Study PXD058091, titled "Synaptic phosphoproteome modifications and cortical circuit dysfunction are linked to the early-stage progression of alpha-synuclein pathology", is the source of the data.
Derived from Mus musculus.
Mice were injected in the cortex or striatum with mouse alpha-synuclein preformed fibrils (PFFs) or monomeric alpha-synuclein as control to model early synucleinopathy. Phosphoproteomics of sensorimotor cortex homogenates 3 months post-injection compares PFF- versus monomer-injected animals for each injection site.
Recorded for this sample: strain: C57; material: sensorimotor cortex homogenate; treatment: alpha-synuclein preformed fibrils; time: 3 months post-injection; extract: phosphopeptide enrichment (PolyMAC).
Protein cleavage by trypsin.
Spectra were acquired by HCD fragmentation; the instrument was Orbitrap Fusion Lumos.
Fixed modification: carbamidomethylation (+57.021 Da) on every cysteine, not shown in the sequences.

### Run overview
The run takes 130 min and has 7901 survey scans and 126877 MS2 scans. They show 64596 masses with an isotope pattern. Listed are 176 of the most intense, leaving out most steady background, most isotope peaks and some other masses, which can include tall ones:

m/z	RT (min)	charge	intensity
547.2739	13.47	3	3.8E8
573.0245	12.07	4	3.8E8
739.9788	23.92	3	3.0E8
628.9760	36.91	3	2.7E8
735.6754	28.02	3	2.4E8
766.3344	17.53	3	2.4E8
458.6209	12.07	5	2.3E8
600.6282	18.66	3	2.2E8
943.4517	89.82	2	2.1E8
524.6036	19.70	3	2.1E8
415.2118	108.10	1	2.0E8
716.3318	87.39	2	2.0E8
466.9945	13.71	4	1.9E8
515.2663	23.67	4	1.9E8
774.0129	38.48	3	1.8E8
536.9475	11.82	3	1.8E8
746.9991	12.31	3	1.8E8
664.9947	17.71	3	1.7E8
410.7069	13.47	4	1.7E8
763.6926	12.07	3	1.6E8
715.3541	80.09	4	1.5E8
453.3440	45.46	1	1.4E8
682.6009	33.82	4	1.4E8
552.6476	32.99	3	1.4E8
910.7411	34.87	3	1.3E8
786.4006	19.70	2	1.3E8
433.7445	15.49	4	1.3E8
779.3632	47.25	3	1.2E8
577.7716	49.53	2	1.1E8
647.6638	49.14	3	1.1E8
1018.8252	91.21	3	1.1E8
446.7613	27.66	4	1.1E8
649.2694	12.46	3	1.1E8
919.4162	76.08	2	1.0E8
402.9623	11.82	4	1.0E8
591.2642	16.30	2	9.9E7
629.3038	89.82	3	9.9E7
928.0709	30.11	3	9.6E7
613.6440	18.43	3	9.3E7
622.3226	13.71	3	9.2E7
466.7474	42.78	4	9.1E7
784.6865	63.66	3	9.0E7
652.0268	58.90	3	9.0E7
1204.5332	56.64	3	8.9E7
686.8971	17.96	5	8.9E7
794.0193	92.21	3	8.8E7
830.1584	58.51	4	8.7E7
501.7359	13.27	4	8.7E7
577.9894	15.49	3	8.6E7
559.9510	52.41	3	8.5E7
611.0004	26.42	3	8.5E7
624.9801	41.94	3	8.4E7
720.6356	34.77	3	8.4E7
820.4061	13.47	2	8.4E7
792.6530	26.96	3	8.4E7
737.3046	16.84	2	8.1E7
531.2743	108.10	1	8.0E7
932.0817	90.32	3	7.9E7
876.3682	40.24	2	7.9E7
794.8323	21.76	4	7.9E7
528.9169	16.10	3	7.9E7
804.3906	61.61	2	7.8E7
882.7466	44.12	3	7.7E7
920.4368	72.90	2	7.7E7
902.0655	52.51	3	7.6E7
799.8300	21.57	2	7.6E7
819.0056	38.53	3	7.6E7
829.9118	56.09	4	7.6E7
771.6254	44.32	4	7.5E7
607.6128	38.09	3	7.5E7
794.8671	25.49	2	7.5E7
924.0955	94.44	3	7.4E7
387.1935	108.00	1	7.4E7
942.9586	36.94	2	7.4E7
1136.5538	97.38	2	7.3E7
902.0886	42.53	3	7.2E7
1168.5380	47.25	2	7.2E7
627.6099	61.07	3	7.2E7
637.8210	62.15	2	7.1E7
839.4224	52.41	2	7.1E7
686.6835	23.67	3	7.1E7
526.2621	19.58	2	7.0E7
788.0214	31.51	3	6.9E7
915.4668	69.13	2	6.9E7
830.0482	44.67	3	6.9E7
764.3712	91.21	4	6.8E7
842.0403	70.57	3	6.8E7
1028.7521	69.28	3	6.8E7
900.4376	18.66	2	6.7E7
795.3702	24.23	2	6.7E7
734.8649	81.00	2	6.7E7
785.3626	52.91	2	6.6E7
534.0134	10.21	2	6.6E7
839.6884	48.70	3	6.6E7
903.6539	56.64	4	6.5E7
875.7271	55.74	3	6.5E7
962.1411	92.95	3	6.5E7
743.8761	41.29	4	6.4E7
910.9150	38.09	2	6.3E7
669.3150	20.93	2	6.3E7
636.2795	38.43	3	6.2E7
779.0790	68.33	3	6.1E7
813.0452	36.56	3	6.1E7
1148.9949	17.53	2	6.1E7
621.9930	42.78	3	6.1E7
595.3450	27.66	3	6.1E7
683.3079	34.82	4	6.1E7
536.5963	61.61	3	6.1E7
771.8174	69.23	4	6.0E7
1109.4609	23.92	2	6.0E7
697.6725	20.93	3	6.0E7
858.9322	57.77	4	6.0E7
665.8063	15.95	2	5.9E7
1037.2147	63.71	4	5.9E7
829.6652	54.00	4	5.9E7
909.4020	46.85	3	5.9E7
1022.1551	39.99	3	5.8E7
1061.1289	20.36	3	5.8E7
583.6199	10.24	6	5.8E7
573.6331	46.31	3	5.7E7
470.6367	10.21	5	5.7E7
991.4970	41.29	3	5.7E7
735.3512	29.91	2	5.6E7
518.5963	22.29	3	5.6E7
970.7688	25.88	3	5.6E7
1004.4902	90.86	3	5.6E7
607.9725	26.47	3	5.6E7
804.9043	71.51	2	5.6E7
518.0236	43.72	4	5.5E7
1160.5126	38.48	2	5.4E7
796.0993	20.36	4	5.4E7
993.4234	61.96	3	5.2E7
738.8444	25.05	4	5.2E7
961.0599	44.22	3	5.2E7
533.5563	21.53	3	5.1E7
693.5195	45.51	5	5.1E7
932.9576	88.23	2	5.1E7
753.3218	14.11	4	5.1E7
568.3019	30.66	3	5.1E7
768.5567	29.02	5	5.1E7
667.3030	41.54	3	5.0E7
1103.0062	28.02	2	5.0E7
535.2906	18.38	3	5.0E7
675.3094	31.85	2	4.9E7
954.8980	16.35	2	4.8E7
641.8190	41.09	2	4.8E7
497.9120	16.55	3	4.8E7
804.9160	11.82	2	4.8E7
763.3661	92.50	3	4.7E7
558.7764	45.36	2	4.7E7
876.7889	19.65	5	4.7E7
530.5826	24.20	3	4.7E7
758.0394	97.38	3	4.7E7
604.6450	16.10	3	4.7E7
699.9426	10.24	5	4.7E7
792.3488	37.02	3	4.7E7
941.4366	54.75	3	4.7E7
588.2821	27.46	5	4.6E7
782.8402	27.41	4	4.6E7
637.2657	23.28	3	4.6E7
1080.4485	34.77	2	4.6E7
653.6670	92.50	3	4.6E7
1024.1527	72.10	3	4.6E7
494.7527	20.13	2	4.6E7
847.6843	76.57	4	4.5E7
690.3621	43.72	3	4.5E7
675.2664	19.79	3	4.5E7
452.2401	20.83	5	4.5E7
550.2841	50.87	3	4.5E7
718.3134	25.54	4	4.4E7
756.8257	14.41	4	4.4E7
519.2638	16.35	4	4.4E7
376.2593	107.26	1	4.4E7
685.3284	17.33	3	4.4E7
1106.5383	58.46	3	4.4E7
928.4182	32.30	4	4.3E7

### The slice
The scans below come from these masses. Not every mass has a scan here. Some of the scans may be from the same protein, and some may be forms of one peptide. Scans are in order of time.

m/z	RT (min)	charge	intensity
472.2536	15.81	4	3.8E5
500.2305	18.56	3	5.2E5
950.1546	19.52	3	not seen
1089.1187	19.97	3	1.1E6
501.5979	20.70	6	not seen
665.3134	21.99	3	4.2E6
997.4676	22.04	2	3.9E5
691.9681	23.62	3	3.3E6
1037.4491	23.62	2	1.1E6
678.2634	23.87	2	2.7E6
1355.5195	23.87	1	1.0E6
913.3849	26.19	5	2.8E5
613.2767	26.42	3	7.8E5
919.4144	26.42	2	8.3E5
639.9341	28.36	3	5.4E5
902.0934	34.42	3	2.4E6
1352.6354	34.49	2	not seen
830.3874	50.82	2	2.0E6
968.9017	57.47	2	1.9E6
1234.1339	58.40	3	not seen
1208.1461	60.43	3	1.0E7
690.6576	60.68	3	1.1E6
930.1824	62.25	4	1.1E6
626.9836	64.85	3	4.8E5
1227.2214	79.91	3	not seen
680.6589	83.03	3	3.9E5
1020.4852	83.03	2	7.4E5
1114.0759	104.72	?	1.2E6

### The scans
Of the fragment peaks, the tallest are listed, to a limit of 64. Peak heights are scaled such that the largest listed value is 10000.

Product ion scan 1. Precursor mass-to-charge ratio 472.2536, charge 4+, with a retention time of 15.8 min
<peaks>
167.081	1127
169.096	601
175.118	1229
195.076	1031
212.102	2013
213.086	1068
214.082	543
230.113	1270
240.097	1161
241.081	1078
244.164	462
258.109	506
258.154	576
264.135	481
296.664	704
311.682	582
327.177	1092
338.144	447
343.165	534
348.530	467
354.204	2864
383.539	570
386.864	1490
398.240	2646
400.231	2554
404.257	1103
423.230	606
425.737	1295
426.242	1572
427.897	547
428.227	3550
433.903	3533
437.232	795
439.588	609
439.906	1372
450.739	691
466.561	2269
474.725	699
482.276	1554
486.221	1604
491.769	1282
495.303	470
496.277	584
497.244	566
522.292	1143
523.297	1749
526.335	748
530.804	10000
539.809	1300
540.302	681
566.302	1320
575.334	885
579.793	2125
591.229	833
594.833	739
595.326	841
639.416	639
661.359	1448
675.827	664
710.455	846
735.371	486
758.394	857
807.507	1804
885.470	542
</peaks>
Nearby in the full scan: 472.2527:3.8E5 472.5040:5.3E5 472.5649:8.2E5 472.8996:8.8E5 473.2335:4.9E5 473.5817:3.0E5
Sequence: RTS[+79.9663]PSKPSSAPALKPGPK
Confidence: moderate
Protein: Microtubule-associated protein 4 (Map4, P27546), if the peptide is right
Peaks accounted for: 398.240: y4; 807.507: y8; 404.257: y8^2+; 327.177: b3-H3PO4; 575.334: y12^2+; 710.455: y7; 591.229: b5-H2O; 526.335: y5; 639.416: y6; 258.154: b2; 244.164: y2

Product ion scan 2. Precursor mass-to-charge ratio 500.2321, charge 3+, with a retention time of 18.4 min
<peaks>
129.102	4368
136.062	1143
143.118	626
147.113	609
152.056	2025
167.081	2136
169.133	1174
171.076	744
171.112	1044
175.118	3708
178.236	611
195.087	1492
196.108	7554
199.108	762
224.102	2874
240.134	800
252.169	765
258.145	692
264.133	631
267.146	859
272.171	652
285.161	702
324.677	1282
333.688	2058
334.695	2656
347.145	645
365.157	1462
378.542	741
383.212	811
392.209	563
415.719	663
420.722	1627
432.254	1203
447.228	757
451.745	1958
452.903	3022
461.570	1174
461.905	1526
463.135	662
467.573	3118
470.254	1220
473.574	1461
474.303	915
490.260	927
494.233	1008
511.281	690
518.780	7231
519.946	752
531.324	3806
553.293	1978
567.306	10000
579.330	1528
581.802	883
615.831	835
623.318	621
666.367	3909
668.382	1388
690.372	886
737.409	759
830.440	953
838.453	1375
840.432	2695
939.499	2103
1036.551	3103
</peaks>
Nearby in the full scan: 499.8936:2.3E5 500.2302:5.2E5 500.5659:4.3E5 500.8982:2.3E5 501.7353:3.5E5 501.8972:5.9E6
Sequence: HGTS[+79.9663]PVGDHGSLVR
Confidence: high
Competing matches: HGT[+79.9663]SPVGDHGSLVR - very low
Protein: Isoform 12 of Potassium voltage-gated channel subfamily KQT member 2 (Kcnq2, Q9Z351-12) (or a close relative)
Fragments explained for the first candidate: 518.780: y10^2+; 531.324: y5; 175.118: y1; 467.573: precursor-H3PO4^3+; 1036.551: y10; 840.432: y8; 334.695: y6^2+; 939.499: y9; 553.293: y11-H3PO4^2+; 420.722: y8^2+; 195.087: b2; 365.157: b4-H3PO4; 668.382: y6; 470.254: y9^2+; 494.233: precursor-H2O^3+; 474.303: y4; 240.134: GSL-H2O internal; 258.145: GSL internal; 463.135: b4; 392.209: y7^2+

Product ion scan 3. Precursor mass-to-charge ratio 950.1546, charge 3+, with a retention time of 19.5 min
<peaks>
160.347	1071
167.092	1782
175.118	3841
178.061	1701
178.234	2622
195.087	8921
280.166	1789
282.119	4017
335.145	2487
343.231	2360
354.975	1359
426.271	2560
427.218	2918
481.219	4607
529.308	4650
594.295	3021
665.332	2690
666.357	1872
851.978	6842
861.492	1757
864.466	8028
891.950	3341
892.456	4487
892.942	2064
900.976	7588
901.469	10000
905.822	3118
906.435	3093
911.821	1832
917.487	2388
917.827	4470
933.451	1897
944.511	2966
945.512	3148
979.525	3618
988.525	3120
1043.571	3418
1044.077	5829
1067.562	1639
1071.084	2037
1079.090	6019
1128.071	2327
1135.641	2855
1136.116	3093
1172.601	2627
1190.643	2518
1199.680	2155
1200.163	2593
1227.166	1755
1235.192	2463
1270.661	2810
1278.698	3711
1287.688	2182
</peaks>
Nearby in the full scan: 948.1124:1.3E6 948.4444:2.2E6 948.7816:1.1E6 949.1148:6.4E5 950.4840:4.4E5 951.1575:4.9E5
Sequence: GHSAQIAKPIRPGQHPAAS[+79.9663]PTHPGTVR
Confidence: high
Protein: Kinesin-1 heavy chain (Kif5b, Q61768)
Peaks accounted for: 195.087: b2; 864.466: y8; 900.976: b18-NH3^2+; 1079.090: y21-H3PO4^2+; 1044.077: y20-H3PO4^2+ M+1; 529.308: y5; 481.219: b5; 917.827: precursor-H3PO4^3+ M+1; 282.119: b3; 175.118: y1; 1278.698: y25-H3PO4^2+; 979.525: y19-H3PO4^2+; 1043.571: y20-H3PO4^2+; 594.295: b6; 1135.641: y22-H3PO4^2+; 665.332: b7; 1172.601: y12-H3PO4; 335.145: b4-H2O; 1235.192: y24-H3PO4^2+; 917.487: precursor-H3PO4^3+; 1128.071: y21^2+; 666.357: y6; 167.092: a2

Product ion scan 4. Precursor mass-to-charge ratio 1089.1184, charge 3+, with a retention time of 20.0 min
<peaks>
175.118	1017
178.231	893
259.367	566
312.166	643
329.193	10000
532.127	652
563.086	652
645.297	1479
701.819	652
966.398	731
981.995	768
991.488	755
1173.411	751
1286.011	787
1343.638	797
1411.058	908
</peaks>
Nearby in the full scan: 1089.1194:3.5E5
Sequence: LSLQHTQQNADGQEDGES[+79.9663]ERNSDGSGDPGR isolated at M+1
Confidence: very low
Competing matches: LS[+79.9663]LQHTQQNADGQEDGESERNSDGSGDPGR isolated at M+1 - very low; LSLQHTQQNADGQEDGESERNS[+79.9663]DGSGDPGR isolated at M+1 - very low; LSLQHT[+79.9663]QQNADGQEDGESERNSDGSGDPGR isolated at M+1 - very low
Protein: Carboxyl-terminal PDZ ligand of neuronal nitric oxide synthase protein (Nos1ap, Q9D3A8), if the peptide is right
Fragments explained for the first candidate: 329.193: y3; 645.297: y7; 175.118: y1; 1411.058: b26^2+; 312.166: y3-NH3

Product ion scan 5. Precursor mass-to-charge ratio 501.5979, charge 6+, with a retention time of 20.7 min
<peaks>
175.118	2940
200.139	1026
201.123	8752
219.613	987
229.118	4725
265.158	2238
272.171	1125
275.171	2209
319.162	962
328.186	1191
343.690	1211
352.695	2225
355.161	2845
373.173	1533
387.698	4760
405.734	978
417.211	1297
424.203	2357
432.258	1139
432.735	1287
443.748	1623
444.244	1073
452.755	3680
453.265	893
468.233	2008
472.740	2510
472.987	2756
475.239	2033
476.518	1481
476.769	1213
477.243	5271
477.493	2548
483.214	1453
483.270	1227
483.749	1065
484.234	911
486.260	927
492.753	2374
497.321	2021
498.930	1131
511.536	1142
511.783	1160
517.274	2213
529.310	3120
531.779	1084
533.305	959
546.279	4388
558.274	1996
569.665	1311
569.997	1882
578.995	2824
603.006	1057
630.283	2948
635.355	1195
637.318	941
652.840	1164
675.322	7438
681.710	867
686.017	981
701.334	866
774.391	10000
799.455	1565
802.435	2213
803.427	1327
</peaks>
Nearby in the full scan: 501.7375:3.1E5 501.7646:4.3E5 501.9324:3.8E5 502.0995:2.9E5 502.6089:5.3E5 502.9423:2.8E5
Against scan 3, this peptide measures about 156.10 Da heavier. Recurring here: that scan's y1 and y5. Shifted by that mass: scan 3's b5 to 637.318 (b6 here).
Sequence: RGHSAQIAKPIRPGQHPAAS[+79.9663]PTHPGTVR
Confidence: moderate
Competing matches: RGHS[+79.9663]AQIAKPIRPGQHPAASPTHPGTVR - very low
Protein: Kinesin-1 heavy chain (Kif5b, Q61768)
Fragments explained for the first candidate: 529.310: y5; 175.118: y1; 578.995: b16^3+; 424.203: y12^3+; 265.158: y5^2+; 799.455: b15^2+; 803.427: b8-H2O; 432.735: y8^2+; 432.258: y4; 219.613: b4^2+; 686.017: y19^3+; 319.162: b6^2+; 533.305: b15^3+; 637.318: b6
Probable second peptide in the scan: DIVEAHYR [z=2] - 229.118: b2; 328.186: b3; 475.239: y3; 546.279: y4; 675.322: y5; 774.391: y6

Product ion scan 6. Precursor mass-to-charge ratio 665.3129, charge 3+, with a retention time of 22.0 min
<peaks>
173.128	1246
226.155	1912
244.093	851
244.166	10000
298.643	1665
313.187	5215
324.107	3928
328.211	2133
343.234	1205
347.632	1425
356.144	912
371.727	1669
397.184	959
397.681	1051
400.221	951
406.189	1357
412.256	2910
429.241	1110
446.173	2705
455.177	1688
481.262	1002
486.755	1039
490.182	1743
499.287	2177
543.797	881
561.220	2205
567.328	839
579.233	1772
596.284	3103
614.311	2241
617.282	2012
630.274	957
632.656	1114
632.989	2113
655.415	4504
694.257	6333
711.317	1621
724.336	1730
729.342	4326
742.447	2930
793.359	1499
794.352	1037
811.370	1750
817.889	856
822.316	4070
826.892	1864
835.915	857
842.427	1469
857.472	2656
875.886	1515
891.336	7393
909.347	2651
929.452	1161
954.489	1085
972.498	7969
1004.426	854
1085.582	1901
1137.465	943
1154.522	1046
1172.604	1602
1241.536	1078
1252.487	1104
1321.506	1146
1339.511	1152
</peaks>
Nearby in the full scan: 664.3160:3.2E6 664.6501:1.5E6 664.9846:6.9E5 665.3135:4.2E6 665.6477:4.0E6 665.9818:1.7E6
Sequence: RS[+79.9663]PSADQSLDDSPSKVPK
Confidence: very high
Protein: Isoform 12 of Potassium voltage-gated channel subfamily KQT member 2 (Kcnq2, Q9Z351-12) (or a close relative)
Peaks accounted for: 244.166: y2; 972.498: y9; 891.336: b8-H2O; 694.257: b6; 313.187: PSK internal; 655.415: y6; 822.316: b7; 324.107: b2; 596.284: b6-H3PO4; 742.447: y7; 412.256: PSKV internal; 446.173: b8-H2O^2+; 857.472: y8; 909.347: b8; 561.220: b5-H2O; 328.211: y6^2+; 632.989: precursor-H3PO4^3+ M+1; 226.155: y2-H2O; 1085.582: y10; 826.892: b16-H3PO4^2+; 579.233: b5; 811.370: b8-H3PO4; 490.182: b4-H2O; 724.336: b7-H3PO4; 455.177: b8^2+; 371.727: y7^2+; 298.643: b6-H3PO4^2+; 875.886: b16^2+; 347.632: b6^2+; 406.189: b8-H3PO4^2+; 343.234: y3; 1339.511: b12; 1321.506: b12-H2O; 632.656: precursor-H3PO4^3+; 429.241: y8^2+; 1252.487: b11; 954.489: y9-H2O; 1241.536: b12-H3PO4; 486.755: y9^2+; 400.221: SPSK internal; 1137.465: b10; 835.915: y16^2+; 1004.426: b9-H2O; 244.093: DQ internal

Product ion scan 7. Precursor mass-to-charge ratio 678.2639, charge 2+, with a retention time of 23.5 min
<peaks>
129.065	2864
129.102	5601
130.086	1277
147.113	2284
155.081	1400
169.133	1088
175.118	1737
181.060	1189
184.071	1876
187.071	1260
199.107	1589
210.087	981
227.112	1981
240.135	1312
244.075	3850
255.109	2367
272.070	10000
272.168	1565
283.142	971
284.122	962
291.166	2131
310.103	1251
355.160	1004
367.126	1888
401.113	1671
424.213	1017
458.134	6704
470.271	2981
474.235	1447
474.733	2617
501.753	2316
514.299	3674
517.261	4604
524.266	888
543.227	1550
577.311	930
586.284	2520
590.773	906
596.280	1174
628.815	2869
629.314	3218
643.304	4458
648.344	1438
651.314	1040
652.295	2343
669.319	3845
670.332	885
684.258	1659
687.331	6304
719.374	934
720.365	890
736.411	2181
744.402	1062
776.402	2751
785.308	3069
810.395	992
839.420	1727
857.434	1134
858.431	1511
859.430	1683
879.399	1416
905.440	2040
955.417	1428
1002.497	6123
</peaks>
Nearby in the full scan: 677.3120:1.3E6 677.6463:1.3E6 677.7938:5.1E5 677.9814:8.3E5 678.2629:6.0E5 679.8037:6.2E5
Sequence: [-17.0265]-QCEGITS[+79.9663]PEGSK
Confidence: very high
Protein: Protein phosphatase methylesterase 1 (Ppme1, Q8BVQ5)
Peaks accounted for: 272.070: b2; 458.134: b4; 687.331: y7-H3PO4; 129.102: y1-H2O; 517.261: y5; 244.075: a2; 785.308: y7; 586.284: y6-H3PO4; 147.113: y1; 291.166: y3; 401.113: b3; 684.258: y6; 955.417: y9; 130.086: y1-NH3; 857.434: y9-H3PO4; 284.122: PEG internal

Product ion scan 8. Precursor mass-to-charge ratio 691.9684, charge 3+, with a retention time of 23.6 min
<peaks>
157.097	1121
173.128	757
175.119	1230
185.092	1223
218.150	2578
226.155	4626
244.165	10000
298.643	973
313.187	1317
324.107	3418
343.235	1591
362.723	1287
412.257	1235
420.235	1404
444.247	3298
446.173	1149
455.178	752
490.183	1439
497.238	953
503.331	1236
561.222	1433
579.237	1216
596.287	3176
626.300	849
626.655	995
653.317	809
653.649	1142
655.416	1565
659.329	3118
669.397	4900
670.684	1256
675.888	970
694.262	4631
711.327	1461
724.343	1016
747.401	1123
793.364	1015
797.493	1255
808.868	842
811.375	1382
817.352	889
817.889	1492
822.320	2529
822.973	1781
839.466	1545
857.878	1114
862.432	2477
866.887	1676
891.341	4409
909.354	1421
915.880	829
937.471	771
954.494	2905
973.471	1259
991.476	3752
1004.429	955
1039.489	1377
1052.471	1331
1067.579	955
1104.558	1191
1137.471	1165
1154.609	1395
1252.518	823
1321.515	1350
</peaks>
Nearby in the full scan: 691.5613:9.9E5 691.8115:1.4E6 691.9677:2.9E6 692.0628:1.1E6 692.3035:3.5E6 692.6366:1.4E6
Against scan 6, this peptide measures about 79.97 Da heavier. The peaks in common include that scan's b6, b7, b8, b8^2+, b10, y2, y3 and y6. Moved by the same mass, divided by the ion's charge: that scan's b16^2+ to 915.880, y9 to 1052.471.
Sequence: RS[+79.9663]PSADQSLDDS[+79.9663]PSKVPK
Confidence: very high
Protein: Isoform 12 of Potassium voltage-gated channel subfamily KQT member 2 (Kcnq2, Q9Z351-12) (or a close relative)
Peaks accounted for: 244.165: y2; 694.262: b6; 226.155: y2-H2O; 891.341: b8-H2O; 324.107: b2; 596.287: b6-H3PO4; 954.494: y9-H3PO4; 822.320: b7; 866.887: b16-H3PO4^2+; 343.235: y3; 655.416: y6; 839.466: y8-H3PO4; 490.183: b4-H2O; 561.222: b5-H2O; 909.354: b8; 420.235: y8-H3PO4^2+; 1154.609: y11-H3PO4; 811.375: b8-H3PO4; 1039.489: b10-H3PO4; 1321.515: b12-H3PO4; 1052.471: y9; 313.187: PSK internal; 362.723: y7-H3PO4^2+; 412.257: PSKV internal; 185.092: PS internal; 579.237: b5; 1137.471: b10; 446.173: b8-H2O^2+; 157.097: PS-CO internal; 724.343: b7-H3PO4; 298.643: b6-H3PO4^2+; 1004.429: b9-H2O; 1067.579: y10-H3PO4; 817.352: b15-H3PO4^2+; 915.880: b16^2+; 455.178: b8^2+

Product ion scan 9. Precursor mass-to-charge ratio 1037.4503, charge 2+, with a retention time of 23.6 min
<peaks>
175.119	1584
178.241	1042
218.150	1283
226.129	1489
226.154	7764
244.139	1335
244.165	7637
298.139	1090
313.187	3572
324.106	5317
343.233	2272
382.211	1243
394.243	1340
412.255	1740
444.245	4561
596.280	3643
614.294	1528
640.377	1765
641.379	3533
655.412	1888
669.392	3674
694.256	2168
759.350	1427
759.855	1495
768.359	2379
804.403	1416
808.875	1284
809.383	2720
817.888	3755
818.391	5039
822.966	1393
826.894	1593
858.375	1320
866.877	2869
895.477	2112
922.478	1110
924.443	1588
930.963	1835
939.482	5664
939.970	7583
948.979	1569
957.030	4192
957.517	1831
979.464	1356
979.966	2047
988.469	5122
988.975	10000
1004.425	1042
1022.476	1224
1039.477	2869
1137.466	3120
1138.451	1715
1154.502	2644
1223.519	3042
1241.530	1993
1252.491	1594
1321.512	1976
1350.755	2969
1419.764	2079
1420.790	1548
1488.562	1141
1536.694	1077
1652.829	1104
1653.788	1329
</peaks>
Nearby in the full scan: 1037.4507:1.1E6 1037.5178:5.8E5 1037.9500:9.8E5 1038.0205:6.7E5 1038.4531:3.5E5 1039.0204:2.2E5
Same neutral mass as scan 8, at another charge and at about the same time. Shared peaks include scan 8's b2, b6, y2, y3 and y6.
Sequence: RS[+79.9663]PSADQSLDDS[+79.9663]PSKVPK
Confidence: high
Protein: Isoform 12 of Potassium voltage-gated channel subfamily KQT member 2 (Kcnq2, Q9Z351-12) (or a close relative)
Peaks accounted for: 226.154: y2-H2O; 244.165: y2; 324.106: b2; 596.280: b6-H3PO4; 313.187: PSK internal; 866.877: b16-H3PO4^2+; 1039.477: b10-H3PO4; 1154.502: b11-H3PO4; 343.233: y3; 694.256: b6; 1321.512: b12-H3PO4; 655.412: y6; 412.255: PSKV internal; 1252.491: b11; 924.443: b9-H3PO4; 226.129: b2-H3PO4; 804.403: y7-H2O; 1004.425: b9-H2O

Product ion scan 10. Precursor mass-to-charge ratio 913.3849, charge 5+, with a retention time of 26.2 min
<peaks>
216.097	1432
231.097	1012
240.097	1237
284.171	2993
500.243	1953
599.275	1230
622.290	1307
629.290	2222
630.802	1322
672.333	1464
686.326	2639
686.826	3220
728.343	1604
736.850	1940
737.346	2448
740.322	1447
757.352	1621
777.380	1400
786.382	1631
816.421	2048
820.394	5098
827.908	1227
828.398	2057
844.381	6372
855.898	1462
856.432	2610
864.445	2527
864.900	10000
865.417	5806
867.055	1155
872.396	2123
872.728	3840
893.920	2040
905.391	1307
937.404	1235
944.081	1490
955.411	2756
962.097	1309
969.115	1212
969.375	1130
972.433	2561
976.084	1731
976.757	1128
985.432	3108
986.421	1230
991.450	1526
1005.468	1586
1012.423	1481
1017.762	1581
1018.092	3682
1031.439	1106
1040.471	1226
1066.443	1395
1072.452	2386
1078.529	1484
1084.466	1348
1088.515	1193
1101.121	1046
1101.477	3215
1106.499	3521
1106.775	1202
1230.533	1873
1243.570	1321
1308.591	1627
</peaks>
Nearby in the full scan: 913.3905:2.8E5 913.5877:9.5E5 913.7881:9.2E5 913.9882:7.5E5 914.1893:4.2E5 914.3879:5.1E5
Sequence: RQSGLYDGQTHQTVTNCAQDRES[+79.9663]PDGSYTEEQSQESEHK
Confidence: low
Competing matches: RQSGLYDGQTHQTVTNCAQDRESPDGS[+79.9663]YTEEQSQESEHK - very low; RQSGLYDGQTHQTVTNCAQDRESPDGSY[+79.9663]TEEQSQESEHK - very low; RQSGLYDGQTHQTVTNCAQDRESPDGSYT[+79.9663]EEQSQESEHK - very low
Protein: Formin-binding protein 1 (Fnbp1, Q80TY0)
Fragments explained for the first candidate: 844.381: y7; 820.394: b7; 686.826: b12^2+ M+1; 1101.477: y9; 284.171: y2; 955.411: y8-NH3; 686.326: b12^2+; 972.433: y8; 737.346: b13^2+ M+1; 629.290: y5; 828.398: b15-NH3^2+; 893.920: b16^2+; 500.243: y4; 736.850: b13^2+; 1230.533: y10; 786.382: b14^2+; 757.352: y6; 728.343: b13-NH3^2+; 1005.468: b9; 740.322: y6-NH3; 216.097: QS internal; 777.380: b14-H2O^2+; 1084.466: y9-NH3; 1243.570: b11; 622.290: b11^2+; 937.404: b24^3+; 827.908: b15-H2O^2+; 1088.515: b10-H2O; 231.097: TE internal

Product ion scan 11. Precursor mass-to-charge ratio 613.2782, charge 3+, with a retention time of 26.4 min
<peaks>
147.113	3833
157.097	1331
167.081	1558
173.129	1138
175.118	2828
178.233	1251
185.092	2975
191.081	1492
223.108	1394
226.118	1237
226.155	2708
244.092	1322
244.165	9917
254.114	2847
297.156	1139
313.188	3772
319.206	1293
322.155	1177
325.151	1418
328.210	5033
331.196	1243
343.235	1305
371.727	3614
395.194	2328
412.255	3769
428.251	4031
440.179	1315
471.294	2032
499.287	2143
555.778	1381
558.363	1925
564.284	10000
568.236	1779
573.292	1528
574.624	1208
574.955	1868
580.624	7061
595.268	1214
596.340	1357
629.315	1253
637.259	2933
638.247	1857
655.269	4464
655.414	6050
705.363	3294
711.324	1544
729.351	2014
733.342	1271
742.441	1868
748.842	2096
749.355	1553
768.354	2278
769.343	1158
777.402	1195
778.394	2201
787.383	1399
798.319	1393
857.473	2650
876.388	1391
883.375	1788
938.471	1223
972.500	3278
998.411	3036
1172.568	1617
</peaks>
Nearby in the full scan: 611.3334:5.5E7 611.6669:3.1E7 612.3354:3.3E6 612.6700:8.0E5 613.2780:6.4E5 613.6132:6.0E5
Against scan 6, the neutral mass is about 156.10 Da lighter. Recurring here: that scan's y2, y3, y6, y6^2+, y7, y7^2+, y8 and y9.
Sequence: S[+79.9663]PSADQSLDDSPSKVPK
Confidence: high
Competing matches: SPS[+79.9663]ADQSLDDSPSKVPK - very low
Protein: Isoform 12 of Potassium voltage-gated channel subfamily KQT member 2 (Kcnq2, Q9Z351-12) (or a close relative)
Fragments explained for the first candidate: 244.165: y2; 580.624: precursor-H3PO4^3+; 655.414: y6; 328.210: y6^2+; 655.269: b7-H3PO4; 147.113: y1; 313.188: PSK internal; 412.255: PSKV internal; 371.727: y7^2+; 972.500: y9; 998.411: b10-H3PO4; 185.092: PS internal; 254.114: b3-H3PO4; 226.155: y2-H2O; 857.473: y8; 768.354: b8-H3PO4; 748.842: b15-H3PO4^2+; 558.363: y5; 742.441: y7; 883.375: b9-H3PO4; 568.236: b6-H3PO4; 167.081: b2-H3PO4; 325.151: b4-H3PO4; 787.383: y15^2+; 157.097: PS-CO internal; 244.092: DQ internal; 440.179: b5-H3PO4; 343.235: y3; 319.206: y6-H2O^2+

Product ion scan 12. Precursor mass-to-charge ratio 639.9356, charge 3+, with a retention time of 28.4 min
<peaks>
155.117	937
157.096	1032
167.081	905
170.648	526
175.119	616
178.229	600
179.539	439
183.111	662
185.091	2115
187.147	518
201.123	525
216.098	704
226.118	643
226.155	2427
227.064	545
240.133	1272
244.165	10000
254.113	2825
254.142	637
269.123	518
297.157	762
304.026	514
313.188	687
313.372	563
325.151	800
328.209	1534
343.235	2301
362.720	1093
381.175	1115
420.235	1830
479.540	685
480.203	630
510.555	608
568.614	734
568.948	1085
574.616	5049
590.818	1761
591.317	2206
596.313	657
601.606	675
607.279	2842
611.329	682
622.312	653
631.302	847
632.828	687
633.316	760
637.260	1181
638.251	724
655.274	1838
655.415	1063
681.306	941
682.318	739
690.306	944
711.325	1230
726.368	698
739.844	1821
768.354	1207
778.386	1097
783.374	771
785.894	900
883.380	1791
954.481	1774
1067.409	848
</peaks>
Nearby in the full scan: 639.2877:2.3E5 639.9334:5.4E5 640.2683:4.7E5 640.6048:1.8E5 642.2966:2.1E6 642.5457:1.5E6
Relative to scan 11, the neutral mass is about 79.97 Da heavier. Shared peaks include scan 11's y2, y3, y6 and y6^2+.
Sequence: S[+79.9663]PSADQSLDDS[+79.9663]PSKVPK
Confidence: moderate
Competing matches: SPSADQS[+79.9663]LDDS[+79.9663]PSKVPK - very low; SPS[+79.9663]ADQSLDDS[+79.9663]PSKVPK - very low
Protein: Isoform 12 of Potassium voltage-gated channel subfamily KQT member 2 (Kcnq2, Q9Z351-12) (or a close relative)
Fragments explained for the first candidate: 244.165: y2; 607.279: precursor-H3PO4^3+; 254.113: b3-H3PO4; 226.155: y2-H2O; 343.235: y3; 185.091: PS internal; 655.274: b7-H3PO4; 420.235: y8-H3PO4^2+; 883.380: b9-H3PO4; 954.481: y9-H3PO4; 328.209: y6^2+; 768.354: b8-H3PO4; 778.386: y15-H3PO4^2+; 362.720: y7-H3PO4^2+; 655.415: y6; 157.096: PS-CO internal; 167.081: b2-H3PO4; 325.151: b4-H3PO4; 682.318: y12-NH3^2+; 216.098: QS internal; 313.188: PSK internal; 183.111: SL-H2O internal; 201.123: SL internal

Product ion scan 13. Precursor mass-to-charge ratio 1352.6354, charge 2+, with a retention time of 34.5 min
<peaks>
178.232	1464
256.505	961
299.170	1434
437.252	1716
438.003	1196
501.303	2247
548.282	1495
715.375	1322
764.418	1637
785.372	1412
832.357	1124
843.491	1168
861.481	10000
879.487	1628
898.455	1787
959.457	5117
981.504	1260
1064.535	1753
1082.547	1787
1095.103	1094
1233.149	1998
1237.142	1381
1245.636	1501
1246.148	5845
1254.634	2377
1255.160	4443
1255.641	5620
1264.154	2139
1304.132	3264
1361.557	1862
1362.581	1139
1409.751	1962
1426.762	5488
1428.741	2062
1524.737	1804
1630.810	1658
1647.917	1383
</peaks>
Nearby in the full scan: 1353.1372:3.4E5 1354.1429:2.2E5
Sequence: AAVGVTGNDITT[+79.9663]PPNKEPPPS[+79.9663]PEKK
Confidence: high
Protein: Microtubule-associated protein 4 (Map4, P27546)
Peaks accounted for: 861.481: y8-H3PO4; 1426.762: y13-H3PO4; 959.457: y8; 501.303: y4; 1524.737: y13; 898.455: b10; 1082.547: b12-H3PO4; 437.252: PPNK internal; 764.418: y7-H3PO4; 299.170: b4; 785.372: b9; 981.504: b11-H2O

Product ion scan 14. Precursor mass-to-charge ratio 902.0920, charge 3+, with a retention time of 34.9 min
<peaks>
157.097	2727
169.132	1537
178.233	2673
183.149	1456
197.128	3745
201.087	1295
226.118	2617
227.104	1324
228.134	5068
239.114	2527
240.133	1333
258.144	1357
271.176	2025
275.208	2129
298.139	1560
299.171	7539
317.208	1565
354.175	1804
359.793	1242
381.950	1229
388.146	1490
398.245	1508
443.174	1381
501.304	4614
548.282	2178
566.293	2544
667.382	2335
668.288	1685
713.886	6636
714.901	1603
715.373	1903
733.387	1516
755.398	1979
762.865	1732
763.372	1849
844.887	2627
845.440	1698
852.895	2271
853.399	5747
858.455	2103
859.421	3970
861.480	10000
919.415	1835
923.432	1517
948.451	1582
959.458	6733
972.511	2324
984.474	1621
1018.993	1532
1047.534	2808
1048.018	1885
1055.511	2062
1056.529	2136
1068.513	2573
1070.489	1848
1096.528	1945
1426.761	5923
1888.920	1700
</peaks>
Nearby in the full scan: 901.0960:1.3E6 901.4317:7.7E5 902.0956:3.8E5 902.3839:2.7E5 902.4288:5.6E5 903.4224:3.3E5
The same neutral mass as scan 13, in a different charge state and at about the same time. Recurring here: scan 13's b4, y4 and y8.
Sequence: AAVGVTGNDITT[+79.9663]PPNKEPPPS[+79.9663]PEKK
Confidence: low
Competing matches: AAVGVT[+79.9663]GNDITTPPNKEPPPS[+79.9663]PEKK - very low; AAVGVTGNDIT[+79.9663]TPPNKEPPPS[+79.9663]PEKK - very low
Protein: Microtubule-associated protein 4 (Map4, P27546)
Fragments explained for the first candidate: 861.480: y8-H3PO4; 299.171: b4; 959.458: y8; 713.886: y13-H3PO4^2+; 1426.761: y13-H3PO4; 853.399: y14^2+; 228.134: AVG internal; 501.304: y4; 157.097: VG internal; 844.887: y14-NH3^2+; 566.293: PPNKE internal; 667.382: y6-H3PO4; 275.208: y2; 271.176: a4; 763.372: y13^2+ M+1; 1070.489: y9-H2O; 762.865: y13^2+; 668.288: y5; 1018.993: b20^2+; 398.245: b5; 388.146: TGND internal; 258.144: KE internal; 240.133: KE-H2O internal; 227.104: EP internal

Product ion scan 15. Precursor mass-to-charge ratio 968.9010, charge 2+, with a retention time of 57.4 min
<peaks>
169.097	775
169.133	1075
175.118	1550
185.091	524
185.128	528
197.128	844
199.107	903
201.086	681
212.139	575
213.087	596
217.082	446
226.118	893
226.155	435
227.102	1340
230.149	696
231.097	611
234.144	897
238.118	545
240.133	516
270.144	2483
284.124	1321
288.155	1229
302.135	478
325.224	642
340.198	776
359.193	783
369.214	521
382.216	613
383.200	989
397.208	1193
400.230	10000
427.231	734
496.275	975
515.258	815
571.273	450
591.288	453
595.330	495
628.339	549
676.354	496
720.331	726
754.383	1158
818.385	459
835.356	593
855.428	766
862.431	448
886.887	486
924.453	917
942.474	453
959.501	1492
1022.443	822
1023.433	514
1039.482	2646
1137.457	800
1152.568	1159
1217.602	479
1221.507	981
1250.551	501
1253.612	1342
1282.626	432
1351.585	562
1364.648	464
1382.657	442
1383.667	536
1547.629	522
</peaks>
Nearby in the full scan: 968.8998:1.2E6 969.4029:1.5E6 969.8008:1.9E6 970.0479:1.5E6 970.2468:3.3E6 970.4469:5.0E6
Sequence: SSLAETLDS[+79.9663]TGS[+79.9663]LDPQR
Confidence: high
Competing matches: SSLAETLDS[+79.9663]T[+79.9663]GSLDPQR - very low
Protein: Solute carrier family 23 member 2 (Slc23a2, Q9EPR4)
Fragments explained for the first candidate: 400.230: y3; 270.144: b3-H2O; 175.118: y1; 284.124: AET-H2O internal; 288.155: b3; 754.383: y7-H3PO4; 383.200: y3-NH3; 515.258: y4; 1137.457: y10-H3PO4; 359.193: b4; 855.428: y8-H3PO4; 382.216: y3-H2O; 1351.585: y12-H3PO4; 628.339: y5; 1250.551: y11-H3PO4; 302.135: AET internal; 571.273: b6-H2O

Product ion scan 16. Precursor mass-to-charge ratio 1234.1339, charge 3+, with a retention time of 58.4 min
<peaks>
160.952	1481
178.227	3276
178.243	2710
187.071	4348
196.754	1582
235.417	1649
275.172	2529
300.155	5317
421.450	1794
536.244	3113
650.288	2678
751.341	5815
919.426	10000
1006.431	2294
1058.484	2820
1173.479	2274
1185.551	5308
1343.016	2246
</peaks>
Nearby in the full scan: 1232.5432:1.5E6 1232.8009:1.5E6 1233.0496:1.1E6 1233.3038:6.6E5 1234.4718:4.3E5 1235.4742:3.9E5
Sequence: EGILADCEKETCS[+79.9663]PVS[+79.9663]EGEEFSS[+79.9663]PATNTCGAK
Confidence: very low
Competing matches: EGILADCEKETCS[+79.9663]PVSEGEEFS[+79.9663]S[+79.9663]PATNTCGAK - very low; EGILADCEKET[+79.9663]CS[+79.9663]PVSEGEEFSS[+79.9663]PATNTCGAK - very low; EGILADCEKETCS[+79.9663]PVS[+79.9663]EGEEFS[+79.9663]SPATNTCGAK - very low
Protein: Solute carrier family 7 member 14 (Slc7a14, Q8BXR1), if the peptide is right
Fragments explained for the first candidate: 919.426: y9; 751.341: y7; 300.155: b3; 187.071: b2; 536.244: y5; 650.288: y6; 275.172: y3; 1173.479: y11

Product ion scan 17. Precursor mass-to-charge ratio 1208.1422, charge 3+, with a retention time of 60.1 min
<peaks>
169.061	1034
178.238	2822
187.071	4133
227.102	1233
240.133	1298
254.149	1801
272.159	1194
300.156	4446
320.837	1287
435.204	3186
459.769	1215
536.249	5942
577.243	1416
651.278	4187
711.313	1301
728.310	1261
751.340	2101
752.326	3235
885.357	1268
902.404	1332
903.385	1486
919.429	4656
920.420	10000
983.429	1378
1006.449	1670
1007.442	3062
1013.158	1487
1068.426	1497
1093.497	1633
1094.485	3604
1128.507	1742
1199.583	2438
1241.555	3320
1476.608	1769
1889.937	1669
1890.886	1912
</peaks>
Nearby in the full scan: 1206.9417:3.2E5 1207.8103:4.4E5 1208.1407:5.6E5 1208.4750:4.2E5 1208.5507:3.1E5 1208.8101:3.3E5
Sequence: EGILADCEKET[+79.9663]CSPVS[+79.9663]EGEEFSSPATN[+0.9840]TCGAK isolated at M+1
Confidence: high
Protein: Solute carrier family 7 member 14 (Slc7a14, Q8BXR1)
Peaks accounted for: 920.420: y9; 536.249: y5; 300.156: b3; 651.278: y6; 187.071: b2; 1094.485: y11; 1241.555: y12; 752.326: y7; 435.204: y4; 1007.442: y10; 1128.507: b10-NH3; 1068.426: y20^2+; 903.385: y9-NH3; 902.404: y9-H2O; 885.357: b15^2+; 272.159: a3; 169.061: b2-H2O

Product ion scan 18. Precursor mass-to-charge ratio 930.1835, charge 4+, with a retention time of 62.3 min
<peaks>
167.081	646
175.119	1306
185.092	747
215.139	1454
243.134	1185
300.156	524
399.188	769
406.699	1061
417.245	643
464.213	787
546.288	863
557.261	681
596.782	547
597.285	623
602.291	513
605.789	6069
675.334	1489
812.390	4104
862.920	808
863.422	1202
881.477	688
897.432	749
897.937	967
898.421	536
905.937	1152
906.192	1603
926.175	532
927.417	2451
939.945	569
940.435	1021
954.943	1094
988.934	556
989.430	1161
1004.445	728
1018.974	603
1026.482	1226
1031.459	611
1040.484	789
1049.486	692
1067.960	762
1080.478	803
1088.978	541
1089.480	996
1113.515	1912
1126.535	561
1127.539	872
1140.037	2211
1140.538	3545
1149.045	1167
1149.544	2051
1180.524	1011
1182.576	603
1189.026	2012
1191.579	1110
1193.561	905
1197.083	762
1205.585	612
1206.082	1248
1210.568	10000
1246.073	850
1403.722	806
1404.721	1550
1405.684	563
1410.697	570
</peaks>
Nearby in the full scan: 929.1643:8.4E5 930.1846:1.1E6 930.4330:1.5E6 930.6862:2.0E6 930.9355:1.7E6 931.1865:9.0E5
Sequence: LEGT[+79.9663]PACRPSEAALRDSDTSISIPSVDHEELER
Confidence: moderate
Competing matches: LEGTPACRPSEAALRDS[+79.9663]DTSISIPSVDHEELER - very low; LEGTPACRPS[+79.9663]EAALRDSDTSISIPSVDHEELER - very low
Protein: Isoform 12 of Potassium voltage-gated channel subfamily KQT member 2 (Kcnq2, Q9Z351-12) (or a close relative)
Fragments explained for the first candidate: 1210.568: y10; 605.789: y10^2+; 812.390: y6; 927.417: y7; 1149.544: b22-H3PO4^2+ M+1; 1189.026: b22-H2O^2+; 1113.515: y9; 675.334: y5; 215.139: a2; 175.119: y1; 1206.082: b23-H3PO4^2+ M+1; 1026.482: y8; 243.134: b2; 1149.045: b22-H3PO4^2+; 954.943: b18-H3PO4^2+; 406.699: y6^2+; 1089.480: b20-H2O^2+ M+1; 897.937: b17-H3PO4^2+ M+1; 546.288: y4; 1246.073: b23-NH3^2+; 464.213: y7^2+; 399.188: PSVD internal; 897.432: b17-H3PO4^2+; 185.092: PS internal; 557.261: y9^2+; 167.081: PS-H2O internal; 417.245: y3; 597.285: y10-H2O^2+ M+1; 1205.585: b23-H3PO4^2+; 1410.697: y12; 596.782: y10-H2O^2+; 1088.978: b20-H2O^2+; 300.156: b3

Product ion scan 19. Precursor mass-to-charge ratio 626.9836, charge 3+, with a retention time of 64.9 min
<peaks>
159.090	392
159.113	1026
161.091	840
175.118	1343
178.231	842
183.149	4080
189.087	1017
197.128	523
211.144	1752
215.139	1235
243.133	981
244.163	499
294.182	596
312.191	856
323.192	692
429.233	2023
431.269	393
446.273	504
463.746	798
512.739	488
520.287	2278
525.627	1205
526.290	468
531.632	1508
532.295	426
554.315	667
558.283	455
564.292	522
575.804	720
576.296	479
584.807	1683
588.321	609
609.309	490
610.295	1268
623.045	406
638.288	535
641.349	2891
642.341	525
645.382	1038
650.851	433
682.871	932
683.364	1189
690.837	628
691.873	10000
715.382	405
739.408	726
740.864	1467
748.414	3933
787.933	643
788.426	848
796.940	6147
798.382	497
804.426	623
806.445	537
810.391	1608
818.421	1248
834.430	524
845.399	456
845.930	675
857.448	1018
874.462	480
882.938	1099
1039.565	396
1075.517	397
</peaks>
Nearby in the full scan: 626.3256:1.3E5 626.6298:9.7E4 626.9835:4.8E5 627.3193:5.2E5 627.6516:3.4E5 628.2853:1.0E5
Sequence: STPLTLEIS[+79.9663]PDNSLRR
Confidence: very high
Protein: E3 ubiquitin-protein ligase PDZRN3 (Pdzrn3, Q69ZS0)
Peaks accounted for: 691.873: y12-H3PO4^2+; 796.940: y14-H3PO4^2+; 183.149: PL-CO internal; 748.414: y13-H3PO4^2+; 641.349: y11-H3PO4^2+; 520.287: y9-H3PO4^2+; 429.233: y7^2+; 211.144: PL internal; 584.807: y10-H3PO4^2+; 740.864: y12^2+; 175.118: y1; 215.139: LT internal; 645.382: y5; 857.448: y7; 189.087: b2; 243.133: LE internal; 312.191: TPL internal; 161.091: a2; 463.746: y8-H3PO4^2+; 323.192: y5^2+; 845.930: y14^2+; 554.315: PLTLE internal; 294.182: TPL-H2O internal; 197.128: LT-H2O internal; 564.292: y14^3+; 512.739: y8^2+; 1039.565: y9-H3PO4

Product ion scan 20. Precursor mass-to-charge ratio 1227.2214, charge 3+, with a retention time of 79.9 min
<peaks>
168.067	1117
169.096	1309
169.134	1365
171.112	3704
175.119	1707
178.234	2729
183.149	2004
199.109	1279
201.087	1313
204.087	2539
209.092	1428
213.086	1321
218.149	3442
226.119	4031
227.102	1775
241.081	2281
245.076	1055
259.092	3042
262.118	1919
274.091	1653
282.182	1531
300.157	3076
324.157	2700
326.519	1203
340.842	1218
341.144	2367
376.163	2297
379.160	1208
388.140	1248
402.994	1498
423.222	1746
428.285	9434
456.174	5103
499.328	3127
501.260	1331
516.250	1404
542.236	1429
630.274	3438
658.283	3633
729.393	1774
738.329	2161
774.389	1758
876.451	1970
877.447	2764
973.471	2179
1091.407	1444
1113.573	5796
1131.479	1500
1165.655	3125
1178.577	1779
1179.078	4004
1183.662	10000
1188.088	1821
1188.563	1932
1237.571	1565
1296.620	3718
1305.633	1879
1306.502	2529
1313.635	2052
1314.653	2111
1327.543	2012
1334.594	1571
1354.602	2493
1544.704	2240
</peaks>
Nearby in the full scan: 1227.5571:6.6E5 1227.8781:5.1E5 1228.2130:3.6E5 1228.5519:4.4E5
Sequence: VAEFNNVT[+79.9663]PLSEEEVTSVKDMS[+79.9663]PSAETEAPLAK
Confidence: very low
Competing matches: VAEFNNVTPLSEEEVTS[+79.9663]VKDMS[+79.9663]PSAETEAPLAK - very low; VAEFNNVTPLS[+79.9663]EEEVTSVKDMS[+79.9663]PSAETEAPLAK - very low; VAEFNNVTPLSEEEVT[+79.9663]SVKDMS[+79.9663]PSAETEAPLAK - very low
Protein: Microtubule-associated protein 4 (Map4, P27546)
Fragments explained for the first candidate: 428.285: y4; 1113.573: y11; 171.112: b2; 658.283: b6-NH3; 218.149: y2; 300.157: b3; 1354.602: y25-NH3^2+; 376.163: FNN internal; 1313.635: y13-H3PO4; 282.182: APL internal

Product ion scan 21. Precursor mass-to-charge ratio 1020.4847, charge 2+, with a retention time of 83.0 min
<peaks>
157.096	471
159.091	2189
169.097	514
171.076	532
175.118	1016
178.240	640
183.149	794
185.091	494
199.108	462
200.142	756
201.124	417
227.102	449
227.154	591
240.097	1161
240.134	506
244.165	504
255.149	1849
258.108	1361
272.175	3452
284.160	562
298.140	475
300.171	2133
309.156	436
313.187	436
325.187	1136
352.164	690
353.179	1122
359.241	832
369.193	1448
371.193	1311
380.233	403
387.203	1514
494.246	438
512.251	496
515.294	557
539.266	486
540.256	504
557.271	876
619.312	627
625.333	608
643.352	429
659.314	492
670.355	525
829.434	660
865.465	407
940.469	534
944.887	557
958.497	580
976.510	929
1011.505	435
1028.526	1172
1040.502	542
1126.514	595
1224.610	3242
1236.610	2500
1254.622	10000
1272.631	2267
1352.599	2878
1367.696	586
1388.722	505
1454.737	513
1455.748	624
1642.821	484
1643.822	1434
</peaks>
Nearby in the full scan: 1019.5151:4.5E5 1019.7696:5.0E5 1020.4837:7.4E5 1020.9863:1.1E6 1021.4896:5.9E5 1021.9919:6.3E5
Sequence: WLSTSIPEAQWQSS[+79.9663]LAR
Confidence: low
Competing matches: WLSTSIPEAQWQS[+79.9663]SLAR - low
Protein: Fatty acid synthase (Fasn, P19096)
Fragments explained for the first candidate: 1254.622: y11-H3PO4; 272.175: a2; 1352.599: y11; 159.091: immonium W; 300.171: b2; 387.203: b3; 369.193: b3-H2O; 1028.526: y9-H3PO4; 175.118: y1; 557.271: b5-H2O; 359.241: y3; 829.434: y7-H3PO4; 1455.748: y13-H3PO4 M+1; 1126.514: y9; 1367.696: y12-H3PO4; 515.294: y5-H3PO4; 670.355: b6-H2O; 1454.737: y13-H3PO4; 1642.821: y15-H3PO4; 298.140: PEA internal; 199.108: PE-CO internal; 227.102: PE internal; 643.352: y6-H3PO4; 201.124: LS internal

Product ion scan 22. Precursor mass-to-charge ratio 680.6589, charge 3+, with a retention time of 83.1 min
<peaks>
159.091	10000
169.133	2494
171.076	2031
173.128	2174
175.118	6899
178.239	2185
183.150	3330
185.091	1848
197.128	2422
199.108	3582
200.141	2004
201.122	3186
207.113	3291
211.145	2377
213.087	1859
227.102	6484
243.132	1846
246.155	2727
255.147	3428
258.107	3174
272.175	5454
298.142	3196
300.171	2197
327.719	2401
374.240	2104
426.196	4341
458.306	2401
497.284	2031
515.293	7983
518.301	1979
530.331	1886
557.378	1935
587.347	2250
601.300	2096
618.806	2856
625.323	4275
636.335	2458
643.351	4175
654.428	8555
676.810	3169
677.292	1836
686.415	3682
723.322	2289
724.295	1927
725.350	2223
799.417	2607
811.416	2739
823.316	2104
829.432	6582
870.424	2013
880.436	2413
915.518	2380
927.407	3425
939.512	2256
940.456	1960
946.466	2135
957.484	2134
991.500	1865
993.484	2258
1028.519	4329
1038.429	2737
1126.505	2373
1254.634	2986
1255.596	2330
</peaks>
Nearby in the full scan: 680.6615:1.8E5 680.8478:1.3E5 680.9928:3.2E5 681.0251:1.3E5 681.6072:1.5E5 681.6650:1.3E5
Sequence: WLSTSIPEAQWQSS[+79.9663]LAR
Confidence: moderate
Competing matches: WLSTSIPEAQWQS[+79.9663]SLAR - very low
Protein: Fatty acid synthase (Fasn, P19096)
Fragments explained for the first candidate: 159.091: immonium W; 515.293: y5-H3PO4; 175.118: y1; 829.432: y7-H3PO4; 272.175: a2; 426.196: PEAQ internal; 1028.519: y9-H3PO4; 643.351: y6-H3PO4; 927.407: y7; 298.142: PEA internal; 676.810: y11^2+; 1254.634: y11-H3PO4; 1038.429: y8-NH3; 246.155: y2; 1126.505: y9; 723.322: y6-H2O; 300.171: b2; 957.484: y8-H3PO4; 724.295: y6-NH3

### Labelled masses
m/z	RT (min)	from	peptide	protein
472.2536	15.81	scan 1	RTS[+79.9663]PSKPSSAPALKPGPK (uncertain)	Map4, if the peptide is right
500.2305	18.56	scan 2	HGTS[+79.9663]PVGDHGSLVR (site uncertain)	Kcnq2 (or a close relative)
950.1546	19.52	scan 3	GHSAQIAKPIRPGQHPAAS[+79.9663]PTHPGTVR	Kif5b
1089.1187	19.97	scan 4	LSLQHTQQNADGQEDGES[+79.9663]ERNSDGSGDPGR isolated at M+1 (only a guess)	Nos1ap, if the peptide is right
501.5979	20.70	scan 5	RGHSAQIAKPIRPGQHPAAS[+79.9663]PTHPGTVR (site uncertain)	Kif5b
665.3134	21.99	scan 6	RS[+79.9663]PSADQSLDDSPSKVPK	Kcnq2 (or a close relative)
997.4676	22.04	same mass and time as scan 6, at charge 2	RS[+79.9663]PSADQSLDDSPSKVPK	Kcnq2 (or a close relative)
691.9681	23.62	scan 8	RS[+79.9663]PSADQSLDDS[+79.9663]PSKVPK	Kcnq2 (or a close relative)
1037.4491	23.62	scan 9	RS[+79.9663]PSADQSLDDS[+79.9663]PSKVPK	Kcnq2 (or a close relative)
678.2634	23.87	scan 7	[-17.0265]-QCEGITS[+79.9663]PEGSK	Ppme1
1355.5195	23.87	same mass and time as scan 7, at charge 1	[-17.0265]-QCEGITS[+79.9663]PEGSK	Ppme1
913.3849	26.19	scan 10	RQSGLYDGQTHQTVTNCAQDRES[+79.9663]PDGSYTEEQSQESEHK (site uncertain)	Fnbp1
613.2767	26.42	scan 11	S[+79.9663]PSADQSLDDSPSKVPK (site uncertain)	Kcnq2 (or a close relative)
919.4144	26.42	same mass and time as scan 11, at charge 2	S[+79.9663]PSADQSLDDSPSKVPK (site uncertain)	Kcnq2 (or a close relative)
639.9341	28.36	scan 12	S[+79.9663]PSADQSLDDS[+79.9663]PSKVPK (site uncertain)	Kcnq2 (or a close relative)
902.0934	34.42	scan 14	AAVGVTGNDITT[+79.9663]PPNKEPPPS[+79.9663]PEKK (site uncertain)	Map4
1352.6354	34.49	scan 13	AAVGVTGNDITT[+79.9663]PPNKEPPPS[+79.9663]PEKK	Map4
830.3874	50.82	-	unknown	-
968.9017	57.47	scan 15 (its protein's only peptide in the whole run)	SSLAETLDS[+79.9663]TGS[+79.9663]LDPQR (site uncertain)	Slc23a2 (rests on one peptide)
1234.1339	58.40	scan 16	EGILADCEKETCS[+79.9663]PVS[+79.9663]EGEEFSS[+79.9663]PATNTCGAK (only a guess)	Slc7a14, if the peptide is right
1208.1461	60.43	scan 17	EGILADCEKET[+79.9663]CSPVS[+79.9663]EGEEFSSPATN[+0.9840]TCGAK isolated at M+1	Slc7a14
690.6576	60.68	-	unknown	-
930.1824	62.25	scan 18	LEGT[+79.9663]PACRPSEAALRDSDTSISIPSVDHEELER (site uncertain)	Kcnq2 (or a close relative)
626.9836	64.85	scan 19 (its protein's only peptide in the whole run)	STPLTLEIS[+79.9663]PDNSLRR	Pdzrn3 (rests on one peptide)
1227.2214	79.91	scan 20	VAEFNNVT[+79.9663]PLSEEEVTSVKDMS[+79.9663]PSAETEAPLAK (site uncertain)	Map4
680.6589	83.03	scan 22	WLSTSIPEAQWQSS[+79.9663]LAR (site uncertain)	Fasn
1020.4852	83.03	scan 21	WLSTSIPEAQWQSS[+79.9663]LAR (site uncertain)	Fasn
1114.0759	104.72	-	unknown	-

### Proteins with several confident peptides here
- Scans 2, 6, 8, 9, 11, 12 and 18: 4 peptides of Isoform 12 of Potassium voltage-gated channel subfamily KQT member 2 (Kcnq2, Q9Z351-12). These scans cover residues 465-482, 726-739 and 766-798 of its 870 residues. Each could also come from a close relative.
- Scans 3 and 5: 2 peptides of Kinesin-1 heavy chain (Kif5b, Q61768). These scans cover residues 914-941 of its 963 residues.
- Scans 13, 14 and 20: 2 peptides of Microtubule-associated protein 4 (Map4, P27546). These scans cover residues 496-528 and 647-671 of its 1125 residues. Scan 1 may belong here too.